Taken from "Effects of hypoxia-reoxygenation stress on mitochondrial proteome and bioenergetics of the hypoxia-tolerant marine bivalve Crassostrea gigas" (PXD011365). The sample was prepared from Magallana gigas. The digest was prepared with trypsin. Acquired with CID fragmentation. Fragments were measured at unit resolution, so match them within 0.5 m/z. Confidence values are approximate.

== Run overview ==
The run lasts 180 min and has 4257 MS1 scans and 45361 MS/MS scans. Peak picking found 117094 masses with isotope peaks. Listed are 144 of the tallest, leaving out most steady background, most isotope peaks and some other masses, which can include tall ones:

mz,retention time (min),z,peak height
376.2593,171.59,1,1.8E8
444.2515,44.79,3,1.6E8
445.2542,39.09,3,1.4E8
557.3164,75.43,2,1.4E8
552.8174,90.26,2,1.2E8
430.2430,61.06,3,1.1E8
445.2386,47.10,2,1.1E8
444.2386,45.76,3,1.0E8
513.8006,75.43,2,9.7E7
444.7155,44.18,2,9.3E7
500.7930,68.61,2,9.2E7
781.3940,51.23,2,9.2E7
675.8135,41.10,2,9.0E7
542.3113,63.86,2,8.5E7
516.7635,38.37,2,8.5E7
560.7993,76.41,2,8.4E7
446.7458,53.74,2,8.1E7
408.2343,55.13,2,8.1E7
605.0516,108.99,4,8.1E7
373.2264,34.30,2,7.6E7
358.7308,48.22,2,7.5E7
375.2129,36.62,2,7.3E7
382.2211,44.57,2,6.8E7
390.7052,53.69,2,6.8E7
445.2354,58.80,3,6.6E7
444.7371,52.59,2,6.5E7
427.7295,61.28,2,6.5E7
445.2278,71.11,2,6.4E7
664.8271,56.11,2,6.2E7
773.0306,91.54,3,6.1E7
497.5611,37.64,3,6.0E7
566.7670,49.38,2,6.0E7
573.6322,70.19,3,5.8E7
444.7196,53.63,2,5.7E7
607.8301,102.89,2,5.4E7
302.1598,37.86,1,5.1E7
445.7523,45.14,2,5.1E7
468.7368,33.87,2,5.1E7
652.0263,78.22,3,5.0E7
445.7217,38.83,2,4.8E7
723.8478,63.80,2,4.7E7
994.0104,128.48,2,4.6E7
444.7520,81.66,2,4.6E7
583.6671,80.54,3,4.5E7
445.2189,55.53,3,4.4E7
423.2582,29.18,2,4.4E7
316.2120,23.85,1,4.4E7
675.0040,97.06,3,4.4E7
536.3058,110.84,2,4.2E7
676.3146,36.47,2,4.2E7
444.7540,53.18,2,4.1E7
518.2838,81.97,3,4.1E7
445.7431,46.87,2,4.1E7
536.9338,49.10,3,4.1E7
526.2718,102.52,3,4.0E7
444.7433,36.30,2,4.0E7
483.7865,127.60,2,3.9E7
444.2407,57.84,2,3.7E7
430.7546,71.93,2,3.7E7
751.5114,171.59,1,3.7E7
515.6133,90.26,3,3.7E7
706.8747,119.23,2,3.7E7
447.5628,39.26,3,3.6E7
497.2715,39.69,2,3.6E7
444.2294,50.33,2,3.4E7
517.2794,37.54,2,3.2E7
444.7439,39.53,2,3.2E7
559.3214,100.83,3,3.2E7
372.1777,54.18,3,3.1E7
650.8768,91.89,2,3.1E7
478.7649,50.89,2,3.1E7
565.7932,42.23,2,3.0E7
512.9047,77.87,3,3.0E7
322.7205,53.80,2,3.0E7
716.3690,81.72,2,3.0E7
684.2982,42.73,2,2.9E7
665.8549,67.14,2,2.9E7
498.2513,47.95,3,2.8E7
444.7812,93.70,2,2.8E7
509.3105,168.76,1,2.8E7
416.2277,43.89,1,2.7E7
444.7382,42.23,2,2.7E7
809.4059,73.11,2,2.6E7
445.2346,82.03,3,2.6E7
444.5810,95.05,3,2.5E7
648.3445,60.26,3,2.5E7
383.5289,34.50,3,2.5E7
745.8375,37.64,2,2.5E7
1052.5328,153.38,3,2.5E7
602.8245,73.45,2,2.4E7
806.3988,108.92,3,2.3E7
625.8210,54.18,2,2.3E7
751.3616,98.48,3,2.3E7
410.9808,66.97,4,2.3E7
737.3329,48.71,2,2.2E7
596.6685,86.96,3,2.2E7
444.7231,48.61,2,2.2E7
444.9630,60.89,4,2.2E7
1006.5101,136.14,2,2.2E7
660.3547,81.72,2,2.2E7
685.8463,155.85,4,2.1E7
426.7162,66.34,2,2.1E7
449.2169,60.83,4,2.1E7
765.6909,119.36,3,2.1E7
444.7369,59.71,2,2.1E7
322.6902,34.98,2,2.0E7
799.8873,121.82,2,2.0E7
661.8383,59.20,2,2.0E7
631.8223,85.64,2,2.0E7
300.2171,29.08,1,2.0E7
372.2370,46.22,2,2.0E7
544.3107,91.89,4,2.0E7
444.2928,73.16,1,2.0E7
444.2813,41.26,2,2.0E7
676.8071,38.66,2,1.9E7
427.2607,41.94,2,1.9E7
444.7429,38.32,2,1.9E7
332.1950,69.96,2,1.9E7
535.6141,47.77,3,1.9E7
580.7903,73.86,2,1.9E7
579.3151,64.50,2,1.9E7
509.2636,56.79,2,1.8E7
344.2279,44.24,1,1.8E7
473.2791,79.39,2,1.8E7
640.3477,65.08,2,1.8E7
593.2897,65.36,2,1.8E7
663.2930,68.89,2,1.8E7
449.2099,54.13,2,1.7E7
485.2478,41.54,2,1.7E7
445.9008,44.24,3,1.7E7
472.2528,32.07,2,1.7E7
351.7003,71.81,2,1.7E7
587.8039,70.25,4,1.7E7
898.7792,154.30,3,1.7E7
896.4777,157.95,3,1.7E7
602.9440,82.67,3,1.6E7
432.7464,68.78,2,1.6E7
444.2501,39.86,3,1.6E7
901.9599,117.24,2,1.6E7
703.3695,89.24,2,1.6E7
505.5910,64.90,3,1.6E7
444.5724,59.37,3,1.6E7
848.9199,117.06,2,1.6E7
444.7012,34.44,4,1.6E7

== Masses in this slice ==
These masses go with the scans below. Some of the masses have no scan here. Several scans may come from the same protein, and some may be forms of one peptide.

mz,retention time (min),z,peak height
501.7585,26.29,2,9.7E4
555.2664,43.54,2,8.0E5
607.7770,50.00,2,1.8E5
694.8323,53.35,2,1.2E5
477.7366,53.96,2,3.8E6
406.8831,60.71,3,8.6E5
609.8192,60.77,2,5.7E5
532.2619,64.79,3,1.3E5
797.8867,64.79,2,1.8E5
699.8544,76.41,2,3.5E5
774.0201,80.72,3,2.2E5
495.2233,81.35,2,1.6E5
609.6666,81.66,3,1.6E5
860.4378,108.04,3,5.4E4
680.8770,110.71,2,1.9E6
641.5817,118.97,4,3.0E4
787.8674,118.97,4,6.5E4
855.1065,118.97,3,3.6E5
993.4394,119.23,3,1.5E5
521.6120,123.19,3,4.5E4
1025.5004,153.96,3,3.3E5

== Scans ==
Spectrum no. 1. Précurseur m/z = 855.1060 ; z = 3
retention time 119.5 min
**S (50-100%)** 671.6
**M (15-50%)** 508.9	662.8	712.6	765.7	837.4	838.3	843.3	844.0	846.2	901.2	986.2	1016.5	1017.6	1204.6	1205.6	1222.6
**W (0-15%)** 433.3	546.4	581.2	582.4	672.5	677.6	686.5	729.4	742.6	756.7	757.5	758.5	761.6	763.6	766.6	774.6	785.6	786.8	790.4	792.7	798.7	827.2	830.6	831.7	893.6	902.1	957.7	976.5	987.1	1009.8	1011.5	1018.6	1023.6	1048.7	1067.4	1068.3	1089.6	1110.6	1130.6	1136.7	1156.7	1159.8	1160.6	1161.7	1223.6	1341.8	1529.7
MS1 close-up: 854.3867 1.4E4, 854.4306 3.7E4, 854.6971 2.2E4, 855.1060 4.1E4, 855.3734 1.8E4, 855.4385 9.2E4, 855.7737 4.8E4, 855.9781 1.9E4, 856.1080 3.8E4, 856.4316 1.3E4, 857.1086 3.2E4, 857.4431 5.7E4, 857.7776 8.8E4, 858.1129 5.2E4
Proposed sequence: EPPKVDLSQLDPNNPELMLQASK
Probability correct: 0.90
Explained peaks: y4 at 433.3 | y9^2 at 508.9 | y5 at 546.4 | y12^2 at 671.6 | y6 at 677.6 | b14^2 at 774.6 | y14^2 at 785.6 | y7 at 790.4 | b9-18 at 976.5 | b18^2 at 1009.8 | y9 at 1016.5 | y9 13C at 1017.6 | b10-18 at 1089.6 | y10 at 1130.6 | b21-18^2 at 1156.7 | b11-18 at 1204.6 | b11-18 13C at 1205.6 | b11 at 1222.6 | b11 13C at 1223.6 | y12 at 1341.8 | b14-18 at 1529.7

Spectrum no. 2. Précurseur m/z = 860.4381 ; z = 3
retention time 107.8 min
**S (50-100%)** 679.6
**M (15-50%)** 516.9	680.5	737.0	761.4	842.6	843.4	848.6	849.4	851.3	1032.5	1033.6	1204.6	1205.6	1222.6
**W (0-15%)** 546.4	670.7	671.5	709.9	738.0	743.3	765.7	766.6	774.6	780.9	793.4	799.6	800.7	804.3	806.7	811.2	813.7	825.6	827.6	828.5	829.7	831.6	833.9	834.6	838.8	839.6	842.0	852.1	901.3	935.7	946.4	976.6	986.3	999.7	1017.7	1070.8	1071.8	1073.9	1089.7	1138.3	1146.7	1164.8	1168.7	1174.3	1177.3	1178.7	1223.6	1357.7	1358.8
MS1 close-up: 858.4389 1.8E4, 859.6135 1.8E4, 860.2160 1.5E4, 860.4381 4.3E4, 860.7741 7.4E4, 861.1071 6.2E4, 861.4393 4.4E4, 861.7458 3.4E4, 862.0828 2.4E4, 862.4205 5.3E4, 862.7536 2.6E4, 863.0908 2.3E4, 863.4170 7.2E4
Compared with scan 1, this peptide measures about 16.00 Da heavier. The peaks in common include that scan's b11, b14^2 and y5. Moved by the same mass, divided by the ion's charge: scan 1's b18^2 to 1017.7, y9 to 1032.5, y9^2 to 516.9, y10 to 1146.7, y12 to 1357.7.
Proposed sequence: EPPKVDLSQLDPNNPELM[Oxidation]LQASK
Probability correct: 0.99
Explained peaks: y9^2 at 516.9 | y5 at 546.4 | y12^2 at 679.6 | y13^2 at 737.0 | b7-18 at 761.4 | b14^2 at 774.6 | y14^2 at 793.4 | y15-18^2 or b8-18 at 848.6 | b8-17 at 849.4 | y16^2 at 901.3 | b9-18 at 976.6 | b18^2 at 1017.7 | y9 at 1032.5 | y9 13C at 1033.6 | b19^2 at 1073.9 | b10-18 at 1089.7 | b20^2 at 1138.3 | y10 at 1146.7 | y21^2 at 1177.3 | b11-18 at 1204.6 | b11-18 13C at 1205.6 | b11 at 1222.6 | b11 13C at 1223.6 | y12 at 1357.7 | y12 13C at 1358.8

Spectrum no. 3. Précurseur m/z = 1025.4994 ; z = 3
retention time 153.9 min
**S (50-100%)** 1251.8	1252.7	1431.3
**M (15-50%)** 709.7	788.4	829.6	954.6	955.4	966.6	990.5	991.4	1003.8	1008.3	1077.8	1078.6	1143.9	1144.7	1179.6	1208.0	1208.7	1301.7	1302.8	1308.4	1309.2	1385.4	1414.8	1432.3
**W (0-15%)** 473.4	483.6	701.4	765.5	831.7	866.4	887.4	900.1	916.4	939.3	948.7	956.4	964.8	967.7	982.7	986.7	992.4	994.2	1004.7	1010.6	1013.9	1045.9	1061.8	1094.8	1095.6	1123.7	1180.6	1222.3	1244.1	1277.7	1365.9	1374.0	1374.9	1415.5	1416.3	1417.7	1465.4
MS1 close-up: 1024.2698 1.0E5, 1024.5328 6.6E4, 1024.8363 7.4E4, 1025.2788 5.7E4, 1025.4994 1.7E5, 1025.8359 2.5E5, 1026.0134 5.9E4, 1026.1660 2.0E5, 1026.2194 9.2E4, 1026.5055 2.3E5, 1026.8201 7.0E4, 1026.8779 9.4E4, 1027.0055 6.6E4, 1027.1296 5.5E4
Proposed sequence: NVDMLSEMVQEHDEPILQHLQDVQVK
Probability correct: 0.99
Explained peaks: y4 at 473.4 | y7 or b14^2 at 829.6 | y14^2 at 831.7 | y15^2 at 900.1 | y23^3 at 916.4 | y24^3 at 954.6 | y16^2 at 964.8 | y8 at 966.6 | y8 13C at 967.7 | b17^2 at 991.4 | y9 at 1094.8 | b19^2 at 1123.7 | y19^2 at 1143.9 | y20^2 or y10 at 1208.0 | b21^2 at 1244.1 | y21^2 at 1251.8 | b22^2 at 1301.7 | y22^2 at 1308.4 | y23^2 at 1374.0 | b24^2 at 1415.5 | y12 at 1417.7 | y24^2 at 1431.3

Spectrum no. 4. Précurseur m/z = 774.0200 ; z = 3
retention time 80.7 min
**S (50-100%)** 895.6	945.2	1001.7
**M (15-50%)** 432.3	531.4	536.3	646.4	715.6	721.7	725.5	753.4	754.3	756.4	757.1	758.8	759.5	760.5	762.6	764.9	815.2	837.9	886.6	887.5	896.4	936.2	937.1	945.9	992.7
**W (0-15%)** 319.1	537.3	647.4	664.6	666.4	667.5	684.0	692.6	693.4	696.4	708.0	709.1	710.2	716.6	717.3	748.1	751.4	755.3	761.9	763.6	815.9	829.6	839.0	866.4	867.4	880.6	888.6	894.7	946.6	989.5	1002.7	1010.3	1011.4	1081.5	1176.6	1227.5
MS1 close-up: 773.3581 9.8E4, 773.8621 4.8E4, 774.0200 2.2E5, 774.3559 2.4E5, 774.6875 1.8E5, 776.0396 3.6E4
Proposed sequence: TGC[Carbamidomethyl]IVC[Carbamidomethyl]NMGHSNTEIDVGSLR
Probability correct: 0.99
Explained peaks: b3 at 319.1 | y4 at 432.3 | y5 at 531.4 | y6 at 646.4 | y6 13C at 647.4 | y12^2 at 664.6 | b12^2 at 666.4 | y13-18^2 at 684.0 | b13-18^2 at 708.0 | y19^3 at 721.7 | y7 at 759.5 | b15^2 at 837.9 | b16-18^2 or y16-18^2 at 886.6 | y16^2 or b16^2 at 895.6 | y17^2 or b17^2 at 945.2 | y9 at 989.5 | y18^2 at 1001.7 | y19^2 at 1081.5

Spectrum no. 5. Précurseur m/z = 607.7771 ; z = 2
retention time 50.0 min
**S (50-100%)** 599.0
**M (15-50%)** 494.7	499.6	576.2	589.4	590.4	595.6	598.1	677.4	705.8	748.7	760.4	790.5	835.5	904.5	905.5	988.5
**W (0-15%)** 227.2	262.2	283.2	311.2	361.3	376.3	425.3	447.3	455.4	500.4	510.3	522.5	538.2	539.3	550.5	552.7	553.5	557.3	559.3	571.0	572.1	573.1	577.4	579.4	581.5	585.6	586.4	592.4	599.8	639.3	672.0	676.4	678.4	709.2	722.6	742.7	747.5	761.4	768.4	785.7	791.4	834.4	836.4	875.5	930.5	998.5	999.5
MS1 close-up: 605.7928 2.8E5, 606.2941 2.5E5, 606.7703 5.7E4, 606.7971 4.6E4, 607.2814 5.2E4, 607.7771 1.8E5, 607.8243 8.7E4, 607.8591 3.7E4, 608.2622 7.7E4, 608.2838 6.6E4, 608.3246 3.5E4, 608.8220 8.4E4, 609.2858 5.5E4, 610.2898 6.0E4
Proposed sequence: M[Oxidation]YNLTEANSR
Probability correct: 0.99
Explained peaks: y2 at 262.2 | a2 at 283.2 | b2 at 311.2 | y3 at 376.3 | b3 at 425.3 | y4 at 447.3 | a4 at 510.3 | b4 at 538.2 | y5-17 at 559.3 | y5 at 576.2 | y5 13C at 577.4 | precursor-18^2 at 599.0 | b5 at 639.3 | y6 at 677.4 | y6 13C at 678.4 | b6 at 768.4 | y7 at 790.5 | y7 13C at 791.4 | y8 at 904.5 | y8 13C at 905.5

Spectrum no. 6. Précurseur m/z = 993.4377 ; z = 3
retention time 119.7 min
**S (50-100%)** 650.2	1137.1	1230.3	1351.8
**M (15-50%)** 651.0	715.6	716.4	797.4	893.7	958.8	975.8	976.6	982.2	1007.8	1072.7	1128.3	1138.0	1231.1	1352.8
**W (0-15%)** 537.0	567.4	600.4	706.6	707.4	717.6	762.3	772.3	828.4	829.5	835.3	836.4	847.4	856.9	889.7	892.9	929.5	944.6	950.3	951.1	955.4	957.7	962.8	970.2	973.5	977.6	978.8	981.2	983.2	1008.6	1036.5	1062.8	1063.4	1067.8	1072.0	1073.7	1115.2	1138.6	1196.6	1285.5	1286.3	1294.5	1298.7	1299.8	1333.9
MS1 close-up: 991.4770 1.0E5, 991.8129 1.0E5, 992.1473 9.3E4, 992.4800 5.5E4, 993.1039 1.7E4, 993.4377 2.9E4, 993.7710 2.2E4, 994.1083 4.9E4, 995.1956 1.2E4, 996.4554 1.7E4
Proposed sequence: unassigned

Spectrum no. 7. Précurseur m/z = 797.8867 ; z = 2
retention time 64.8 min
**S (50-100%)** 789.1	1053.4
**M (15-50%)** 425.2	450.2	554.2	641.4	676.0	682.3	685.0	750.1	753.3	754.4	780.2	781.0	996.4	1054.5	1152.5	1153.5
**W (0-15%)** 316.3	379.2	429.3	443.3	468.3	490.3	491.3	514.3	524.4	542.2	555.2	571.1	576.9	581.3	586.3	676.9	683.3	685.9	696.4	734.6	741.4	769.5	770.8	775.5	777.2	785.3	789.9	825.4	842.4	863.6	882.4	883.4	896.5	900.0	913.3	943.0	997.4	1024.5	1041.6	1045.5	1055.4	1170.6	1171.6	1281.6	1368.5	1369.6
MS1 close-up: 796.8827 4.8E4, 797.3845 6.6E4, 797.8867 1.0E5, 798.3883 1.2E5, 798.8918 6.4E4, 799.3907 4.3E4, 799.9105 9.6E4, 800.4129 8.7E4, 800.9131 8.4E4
Proposed sequence: LLSEVGNEAQESYR
Probability correct: 0.99
Explained peaks: b4-18 or y3 at 425.2 | b4 at 443.3 | a5 at 514.3 | b5-18 at 524.4 | b5 at 542.2 | y4 at 554.2 | y4 13C at 555.2 | y10^2 at 576.9 | b6-18 at 581.3 | y11^2 at 641.4 | y5 at 682.3 | y5 13C at 683.3 | y12^2 at 685.0 | b7-17 at 696.4 | y13^2 at 741.4 | y6 at 753.3 | y6 13C at 754.4 | precursor-18^2 at 789.1 | b8-17 at 825.4 | b8 at 842.4 | y7 at 882.4 | y7 13C at 883.4 | b9-17 at 896.5 | y8 at 996.4 | y8 13C at 997.4 | b10-17 at 1024.5 | b10 at 1041.6 | y9 at 1053.4 | y9 13C at 1054.5 | y10 at 1152.5 | b11 at 1170.6 | y11 at 1281.6 | y12 at 1368.5 | y12 13C at 1369.6

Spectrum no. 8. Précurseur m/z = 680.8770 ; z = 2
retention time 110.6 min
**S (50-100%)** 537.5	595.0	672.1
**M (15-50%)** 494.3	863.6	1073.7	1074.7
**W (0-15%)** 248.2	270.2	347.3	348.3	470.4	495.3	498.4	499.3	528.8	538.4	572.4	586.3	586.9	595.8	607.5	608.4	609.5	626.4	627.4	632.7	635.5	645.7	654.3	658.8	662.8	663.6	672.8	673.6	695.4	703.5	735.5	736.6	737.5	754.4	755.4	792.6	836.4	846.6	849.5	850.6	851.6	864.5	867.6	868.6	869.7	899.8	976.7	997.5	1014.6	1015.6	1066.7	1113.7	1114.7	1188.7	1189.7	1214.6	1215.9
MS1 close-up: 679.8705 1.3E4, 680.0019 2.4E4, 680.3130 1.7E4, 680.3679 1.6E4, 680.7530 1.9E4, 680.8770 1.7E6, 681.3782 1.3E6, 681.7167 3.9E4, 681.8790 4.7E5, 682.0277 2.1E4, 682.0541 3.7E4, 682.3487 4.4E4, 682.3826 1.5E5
Proposed sequence: ATDPIQQLFVTK
Probability correct: 0.99
Explained peaks: y2 at 248.2 | b3-18 at 270.2 | y3 at 347.3 | a5 at 470.4 | y4 at 494.3 | y4 13C at 495.3 | b5 at 498.4 | b5 13C at 499.3 | y9^2 at 537.5 | y10^2 at 595.0 | y5 at 607.5 | b6 at 626.4 | b6 13C at 627.4 | y11^2 at 645.7 | precursor-18^2 at 672.1 | y6 at 735.5 | b7 at 754.4 | b7 13C at 755.4 | b8-18 at 849.5 | b8-17 at 850.6 | b8-17 13C at 851.6 | y7 at 863.6 | y7 13C at 864.5 | b8 at 867.6 | b8 13C at 868.6 | y8 at 976.7 | b9-17 at 997.5 | b9 at 1014.6 | b9 13C at 1015.6 | y9 at 1073.7 | y9 13C at 1074.7 | b10 at 1113.7 | b10 13C at 1114.7 | y10 at 1188.7 | y10 13C at 1189.7 | b11 at 1214.6

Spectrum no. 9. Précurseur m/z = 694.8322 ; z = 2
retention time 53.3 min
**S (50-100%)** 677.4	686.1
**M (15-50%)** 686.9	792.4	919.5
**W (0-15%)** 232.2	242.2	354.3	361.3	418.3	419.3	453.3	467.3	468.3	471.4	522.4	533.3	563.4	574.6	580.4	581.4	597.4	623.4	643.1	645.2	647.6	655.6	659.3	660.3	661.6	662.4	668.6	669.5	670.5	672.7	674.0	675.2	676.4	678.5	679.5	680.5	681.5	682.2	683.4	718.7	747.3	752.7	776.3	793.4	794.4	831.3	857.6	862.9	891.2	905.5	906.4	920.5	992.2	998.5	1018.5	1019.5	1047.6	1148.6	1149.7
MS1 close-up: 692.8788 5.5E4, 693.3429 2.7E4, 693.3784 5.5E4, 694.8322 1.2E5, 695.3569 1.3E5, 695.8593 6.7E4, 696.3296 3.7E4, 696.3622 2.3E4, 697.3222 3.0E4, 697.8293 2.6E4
Proposed sequence: QNQLLVC[Carbamidomethyl]DGEGR
Probability correct: 0.99
Explained peaks: y2 at 232.2 | b3-17 at 354.3 | y3 at 361.3 | y4 at 418.3 | y4 13C at 419.3 | y8^2 at 453.3 | b4-17 at 467.3 | b4-17 13C at 468.3 | y5 at 533.3 | b5-17 at 580.4 | b5-17 13C at 581.4 | b5 at 597.4 | y6-17 at 676.4 | b6-17 at 679.5 | b6-17 13C at 680.5 | precursor-18^2 at 686.1 | y7 at 792.4 | y7 13C at 793.4 | y8 at 905.5 | y8 13C at 906.4 | y9 at 1018.5 | y9 13C at 1019.5

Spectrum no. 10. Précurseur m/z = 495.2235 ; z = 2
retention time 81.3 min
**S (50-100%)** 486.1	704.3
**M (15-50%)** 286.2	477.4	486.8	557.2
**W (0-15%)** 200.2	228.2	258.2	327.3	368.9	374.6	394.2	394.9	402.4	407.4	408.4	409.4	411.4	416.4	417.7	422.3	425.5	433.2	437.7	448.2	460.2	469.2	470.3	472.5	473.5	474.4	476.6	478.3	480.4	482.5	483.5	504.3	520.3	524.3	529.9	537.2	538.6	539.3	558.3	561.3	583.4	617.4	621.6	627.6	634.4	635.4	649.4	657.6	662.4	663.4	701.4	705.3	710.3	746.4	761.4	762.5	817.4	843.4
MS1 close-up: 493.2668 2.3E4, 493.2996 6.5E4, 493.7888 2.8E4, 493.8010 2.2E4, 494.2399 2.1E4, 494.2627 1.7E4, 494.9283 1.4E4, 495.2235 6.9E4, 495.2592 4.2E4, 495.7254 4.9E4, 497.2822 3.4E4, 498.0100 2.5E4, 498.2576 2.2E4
Proposed sequence: DGLFSYC[Carbamidomethyl]K
Probability correct: 0.99
Explained peaks: a3 at 258.2 | b3 at 286.2 | b4 at 433.2 | y3 at 470.3 | precursor-18^2 at 486.1 | b5 at 520.3 | y4-18 at 539.3 | y4 at 557.2 | y4 13C at 558.3 | y5 at 704.3 | y5 13C at 705.3 | y6 at 817.4 | b7 at 843.4

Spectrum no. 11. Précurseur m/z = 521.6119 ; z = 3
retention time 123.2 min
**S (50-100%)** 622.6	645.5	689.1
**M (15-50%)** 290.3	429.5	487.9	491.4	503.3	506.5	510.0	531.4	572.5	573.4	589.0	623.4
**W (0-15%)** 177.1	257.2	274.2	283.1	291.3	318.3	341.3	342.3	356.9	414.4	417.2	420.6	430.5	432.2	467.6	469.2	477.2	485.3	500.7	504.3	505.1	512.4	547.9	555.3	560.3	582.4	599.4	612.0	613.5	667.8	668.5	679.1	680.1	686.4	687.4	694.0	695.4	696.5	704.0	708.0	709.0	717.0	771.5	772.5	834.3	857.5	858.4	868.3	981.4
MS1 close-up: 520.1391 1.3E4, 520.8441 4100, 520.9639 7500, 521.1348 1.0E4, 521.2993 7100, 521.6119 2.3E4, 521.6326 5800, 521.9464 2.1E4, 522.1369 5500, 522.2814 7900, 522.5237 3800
Proposed sequence: WSLDSFDIGKPLGK
Probability correct: 0.99
Explained peaks: b2 at 274.2 | y7^2 at 356.9 | y8^2 or y4 at 414.4 | y9^2 at 487.9 | y10^2 at 531.4 | y6-17 at 582.4 | y11^2 at 589.0 | y6 at 599.4 | y12^2 at 645.5 | y13^2 at 689.1

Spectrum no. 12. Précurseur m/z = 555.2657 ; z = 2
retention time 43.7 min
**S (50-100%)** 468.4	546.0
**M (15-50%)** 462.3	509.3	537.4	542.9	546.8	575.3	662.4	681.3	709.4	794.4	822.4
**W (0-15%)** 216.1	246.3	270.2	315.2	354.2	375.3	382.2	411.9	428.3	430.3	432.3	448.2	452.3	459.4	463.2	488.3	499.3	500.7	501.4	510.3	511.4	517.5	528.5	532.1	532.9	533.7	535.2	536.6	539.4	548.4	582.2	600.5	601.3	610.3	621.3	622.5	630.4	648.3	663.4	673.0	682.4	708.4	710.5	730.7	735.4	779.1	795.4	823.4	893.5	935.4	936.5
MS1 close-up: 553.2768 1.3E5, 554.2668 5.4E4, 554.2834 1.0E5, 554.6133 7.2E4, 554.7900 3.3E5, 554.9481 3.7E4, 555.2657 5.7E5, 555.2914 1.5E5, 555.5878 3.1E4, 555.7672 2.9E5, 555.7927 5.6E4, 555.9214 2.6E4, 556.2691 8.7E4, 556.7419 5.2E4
Proposed sequence: SSLC[Carbamidomethyl]SLSEAR
Probability correct: 0.99
Explained peaks: y2 at 246.3 | b3-18 at 270.2 | y3 at 375.3 | y7^2 at 411.9 | b4-18 at 430.3 | b4 at 448.2 | y4 at 462.3 | y4 13C at 463.2 | y8^2 at 468.4 | b5 at 535.2 | precursor-18^2 at 546.0 | y5 at 575.3 | b6-18 at 630.4 | b6 at 648.3 | y6 at 662.4 | y6 13C at 663.4 | b7 at 735.4 | y7 at 822.4 | y7 13C at 823.4 | b9 or y8 at 935.4

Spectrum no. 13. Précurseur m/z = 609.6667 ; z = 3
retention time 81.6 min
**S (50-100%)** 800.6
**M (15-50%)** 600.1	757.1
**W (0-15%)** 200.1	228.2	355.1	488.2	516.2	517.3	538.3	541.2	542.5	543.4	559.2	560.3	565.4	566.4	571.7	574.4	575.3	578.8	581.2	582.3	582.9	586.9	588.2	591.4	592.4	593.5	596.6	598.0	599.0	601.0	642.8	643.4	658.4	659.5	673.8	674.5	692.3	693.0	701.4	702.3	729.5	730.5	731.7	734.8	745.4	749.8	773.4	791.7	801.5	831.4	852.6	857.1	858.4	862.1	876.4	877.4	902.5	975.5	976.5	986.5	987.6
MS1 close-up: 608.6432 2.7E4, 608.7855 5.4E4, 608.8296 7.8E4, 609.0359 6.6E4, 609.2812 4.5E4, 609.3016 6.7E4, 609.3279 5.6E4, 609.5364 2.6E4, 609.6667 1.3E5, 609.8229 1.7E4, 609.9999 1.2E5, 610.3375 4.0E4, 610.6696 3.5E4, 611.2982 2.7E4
Proposed sequence: NLSEVSLNENLPEKLK
Probability correct: 0.99
Explained peaks: a2 at 200.1 | b2 at 228.2 | y13^2 at 757.1 | y14^2 at 800.6 | b9 at 986.5

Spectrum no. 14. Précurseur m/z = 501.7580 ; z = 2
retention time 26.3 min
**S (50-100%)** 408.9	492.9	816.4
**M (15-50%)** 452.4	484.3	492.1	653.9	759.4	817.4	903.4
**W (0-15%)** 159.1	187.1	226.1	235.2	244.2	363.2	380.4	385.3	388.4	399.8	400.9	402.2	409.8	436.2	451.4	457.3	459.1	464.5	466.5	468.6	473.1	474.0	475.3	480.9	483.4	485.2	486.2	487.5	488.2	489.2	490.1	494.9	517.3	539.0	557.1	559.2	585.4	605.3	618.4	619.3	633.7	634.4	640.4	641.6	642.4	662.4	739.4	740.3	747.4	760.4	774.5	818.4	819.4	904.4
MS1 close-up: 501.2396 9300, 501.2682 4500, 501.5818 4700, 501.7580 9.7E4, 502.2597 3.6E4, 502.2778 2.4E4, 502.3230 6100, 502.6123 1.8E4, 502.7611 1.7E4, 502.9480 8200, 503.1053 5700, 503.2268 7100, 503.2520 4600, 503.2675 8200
Proposed sequence: VSGPGLESEK
Probability correct: 0.99
Explained peaks: a2 at 159.1 | b2 at 187.1 | b3-18 at 226.1 | b3 at 244.2 | y3 at 363.2 | y7^2 at 380.4 | y8^2 at 408.9 | y9^2 at 452.4 | y4 at 492.1 | precursor-18^2 at 492.9 | y5 at 605.3 | b7 at 640.4 | y6 at 662.4 | y7 at 759.4 | y7 13C at 760.4 | y8 at 816.4 | y8 13C at 817.4 | y9 at 903.4 | y9 13C at 904.4

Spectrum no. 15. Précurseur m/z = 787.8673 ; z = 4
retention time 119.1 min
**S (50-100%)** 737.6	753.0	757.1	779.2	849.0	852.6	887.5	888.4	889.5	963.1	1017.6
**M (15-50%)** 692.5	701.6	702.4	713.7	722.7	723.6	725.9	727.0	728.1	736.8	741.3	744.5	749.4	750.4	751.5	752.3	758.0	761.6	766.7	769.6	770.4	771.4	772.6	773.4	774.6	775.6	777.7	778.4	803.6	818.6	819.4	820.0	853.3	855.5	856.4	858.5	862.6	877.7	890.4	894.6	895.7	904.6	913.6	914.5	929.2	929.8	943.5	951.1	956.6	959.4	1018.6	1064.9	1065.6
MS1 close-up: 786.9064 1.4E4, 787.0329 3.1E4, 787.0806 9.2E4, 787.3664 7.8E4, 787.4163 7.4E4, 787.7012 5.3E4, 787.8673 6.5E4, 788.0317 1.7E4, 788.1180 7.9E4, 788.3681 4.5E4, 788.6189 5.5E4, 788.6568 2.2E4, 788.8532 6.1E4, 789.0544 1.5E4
Proposed sequence: N[Deamidated]FTTEFPEDKIELAEDNPHNLEFNQR
Probability correct: 0.85
Explained peaks: b12^2 at 727.0 | b6 at 741.3 | y14^2 at 849.0 | y15^2 at 913.6

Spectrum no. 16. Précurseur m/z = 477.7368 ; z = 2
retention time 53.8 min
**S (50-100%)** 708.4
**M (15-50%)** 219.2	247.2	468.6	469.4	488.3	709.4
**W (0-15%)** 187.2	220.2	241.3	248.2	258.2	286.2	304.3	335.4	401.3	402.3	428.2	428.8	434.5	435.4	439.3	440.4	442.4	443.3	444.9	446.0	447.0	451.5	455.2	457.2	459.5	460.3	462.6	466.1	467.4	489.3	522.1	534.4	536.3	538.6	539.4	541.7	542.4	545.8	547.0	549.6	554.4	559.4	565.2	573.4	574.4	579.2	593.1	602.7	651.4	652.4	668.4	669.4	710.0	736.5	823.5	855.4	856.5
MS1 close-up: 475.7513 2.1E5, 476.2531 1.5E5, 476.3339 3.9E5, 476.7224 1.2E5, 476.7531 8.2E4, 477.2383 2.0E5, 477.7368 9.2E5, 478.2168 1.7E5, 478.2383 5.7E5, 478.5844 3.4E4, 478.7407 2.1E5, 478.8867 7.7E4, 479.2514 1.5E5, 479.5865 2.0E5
Proposed sequence: VFGYSPER
Probability correct: 0.99
Explained peaks: a2 at 219.2 | b2 at 247.2 | y3 at 401.3 | y3 13C at 402.3 | y7^2 at 428.2 | a4 at 439.3 | b4 at 467.4 | precursor-18^2 at 468.6 | y4 at 488.3 | y4 13C at 489.3 | y6 at 708.4 | y6 13C at 709.4 | y7 at 855.4

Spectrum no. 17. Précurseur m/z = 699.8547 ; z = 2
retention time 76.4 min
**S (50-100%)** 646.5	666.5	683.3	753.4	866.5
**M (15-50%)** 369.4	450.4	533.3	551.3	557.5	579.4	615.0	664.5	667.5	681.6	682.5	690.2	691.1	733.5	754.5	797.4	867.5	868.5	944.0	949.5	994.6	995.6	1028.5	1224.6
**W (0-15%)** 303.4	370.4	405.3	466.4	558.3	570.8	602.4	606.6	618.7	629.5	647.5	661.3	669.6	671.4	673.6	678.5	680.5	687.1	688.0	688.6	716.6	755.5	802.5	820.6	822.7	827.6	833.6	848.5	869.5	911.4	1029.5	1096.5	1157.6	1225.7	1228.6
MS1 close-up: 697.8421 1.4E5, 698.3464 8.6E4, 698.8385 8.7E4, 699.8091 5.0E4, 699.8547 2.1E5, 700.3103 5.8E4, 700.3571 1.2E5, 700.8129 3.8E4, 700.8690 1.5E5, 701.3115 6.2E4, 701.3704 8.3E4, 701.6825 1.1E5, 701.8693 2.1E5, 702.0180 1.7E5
Proposed sequence: AVAYQLSSEFQR
Probability correct: 0.99
Explained peaks: y2 at 303.4 | b4 at 405.3 | y3 at 450.4 | b5 at 533.3 | y4 at 579.4 | y10^2 at 615.0 | b6-17 at 629.5 | b6 at 646.5 | b6 13C at 647.5 | y11^2 at 664.5 | y5 at 666.5 | y5 13C at 667.5 | precursor-18^2 at 691.1 | b7 at 733.5 | y6 at 753.4 | y6 13C at 754.5 | b8-18 at 802.5 | b8 at 820.6 | y7-18 at 848.5 | y7 at 866.5 | y7 13C at 867.5 | b9 at 949.5 | y8 at 994.6 | y8 13C at 995.6 | b10 at 1096.5 | y9 at 1157.6 | b11 at 1224.6 | b11 13C at 1225.7 | y10 at 1228.6

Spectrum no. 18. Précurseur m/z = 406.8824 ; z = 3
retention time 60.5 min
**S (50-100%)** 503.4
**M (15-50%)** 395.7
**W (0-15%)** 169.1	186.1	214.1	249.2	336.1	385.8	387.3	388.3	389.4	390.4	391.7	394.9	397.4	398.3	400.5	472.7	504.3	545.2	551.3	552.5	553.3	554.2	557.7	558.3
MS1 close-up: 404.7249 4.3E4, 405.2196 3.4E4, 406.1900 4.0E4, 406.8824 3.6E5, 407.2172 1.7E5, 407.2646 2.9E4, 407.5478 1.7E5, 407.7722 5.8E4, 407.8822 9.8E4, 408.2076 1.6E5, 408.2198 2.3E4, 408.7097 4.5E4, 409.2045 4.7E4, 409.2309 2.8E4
Proposed sequence: NVPELKFEDK
Probability correct: 0.90
Explained peaks: a2 at 186.1 | b2 at 214.1 | y6^2 at 390.4 | y8^2 at 503.4

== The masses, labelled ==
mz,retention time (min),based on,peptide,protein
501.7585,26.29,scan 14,VSGPGLESEK,Plasma cell-induced resident endoplasmic reticulum protein (A0A8W8MFE8)
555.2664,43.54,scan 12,SSLC[Carbamidomethyl]SLSEAR,Pituitary tumor-transforming gene 1 protein-interacting protein (A0A8W8MEW9)
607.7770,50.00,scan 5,M[Oxidation]YNLTEANSR,"ATP synthase-coupling factor 6, mitochondrial (A0A8W8L2N3)"
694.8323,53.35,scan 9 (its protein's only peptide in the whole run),QNQLLVC[Carbamidomethyl]DGEGR,Tripartite motif-containing protein 56 (A0A8W8NFZ2) (rests on one peptide)
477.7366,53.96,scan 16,VFGYSPER,"ATP synthase-coupling factor 6, mitochondrial (A0A8W8L2N3)"
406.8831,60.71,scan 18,NVPELKFEDK,"ATP synthase-coupling factor 6, mitochondrial (A0A8W8L2N3)"
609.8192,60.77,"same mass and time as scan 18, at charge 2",NVPELKFEDK,"ATP synthase-coupling factor 6, mitochondrial (A0A8W8L2N3)"
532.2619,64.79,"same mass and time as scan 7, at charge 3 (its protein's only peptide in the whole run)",LLSEVGNEAQESYR,Metabotropic glutamate receptor 5 (K1QUD4) (rests on one peptide)
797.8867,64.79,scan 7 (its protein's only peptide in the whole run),LLSEVGNEAQESYR,Metabotropic glutamate receptor 5 (K1QUD4) (rests on one peptide)
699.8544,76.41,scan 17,AVAYQLSSEFQR,Plasma cell-induced resident endoplasmic reticulum protein (A0A8W8MFE8)
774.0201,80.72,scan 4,TGC[Carbamidomethyl]IVC[Carbamidomethyl]NMGHSNTEIDVGSLR,Adenosylhomocysteinase (A0A8W8LM98)
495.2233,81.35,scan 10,DGLFSYC[Carbamidomethyl]K,Plasma cell-induced resident endoplasmic reticulum protein (A0A8W8MFE8)
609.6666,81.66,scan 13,NLSEVSLNENLPEKLK,Adenosylhomocysteinase (A0A8W8LM98)
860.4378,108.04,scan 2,EPPKVDLSQLDPNNPELM[Oxidation]LQASK,LDLR chaperone MESD (A0A8W8P4T7)
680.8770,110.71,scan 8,ATDPIQQLFVTK,"ATP synthase-coupling factor 6, mitochondrial (A0A8W8L2N3)"
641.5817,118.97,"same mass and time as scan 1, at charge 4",EPPKVDLSQLDPNNPELMLQASK,LDLR chaperone MESD (A0A8W8P4T7)
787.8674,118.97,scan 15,N[Deamidated]FTTEFPEDKIELAEDNPHNLEFNQR,"ATP synthase-coupling factor 6, mitochondrial (A0A8W8L2N3)"
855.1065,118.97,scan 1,EPPKVDLSQLDPNNPELMLQASK,LDLR chaperone MESD (A0A8W8P4T7)
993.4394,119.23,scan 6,unlabelled,-
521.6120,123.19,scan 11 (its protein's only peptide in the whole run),WSLDSFDIGKPLGK,Aurora kinase (A0A8W8KBA2) (rests on one peptide)
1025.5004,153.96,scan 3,NVDMLSEMVQEHDEPILQHLQDVQVK,Nucleosome assembly protein 1-like 4 (K1QKW8)

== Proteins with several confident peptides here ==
- Scans 4 and 13: 2 peptides of Adenosylhomocysteinase (A0A8W8LM98, Magallana gigas). These scans cover residues 9-24 and 385-405 of its 525 residues.
- Scans 5, 8, 15, 16 and 18: 5 peptides of ATP synthase-coupling factor 6, mitochondrial (A0A8W8L2N3, Magallana gigas). These scans cover residues 46-57, 95-114 and 128-161 of its 173 residues.
- Scans 10, 14 and 17: 3 peptides of Plasma cell-induced resident endoplasmic reticulum protein (A0A8W8MFE8, Magallana gigas). These scans cover residues 81-92, 135-144 and 193-200 of its 210 residues.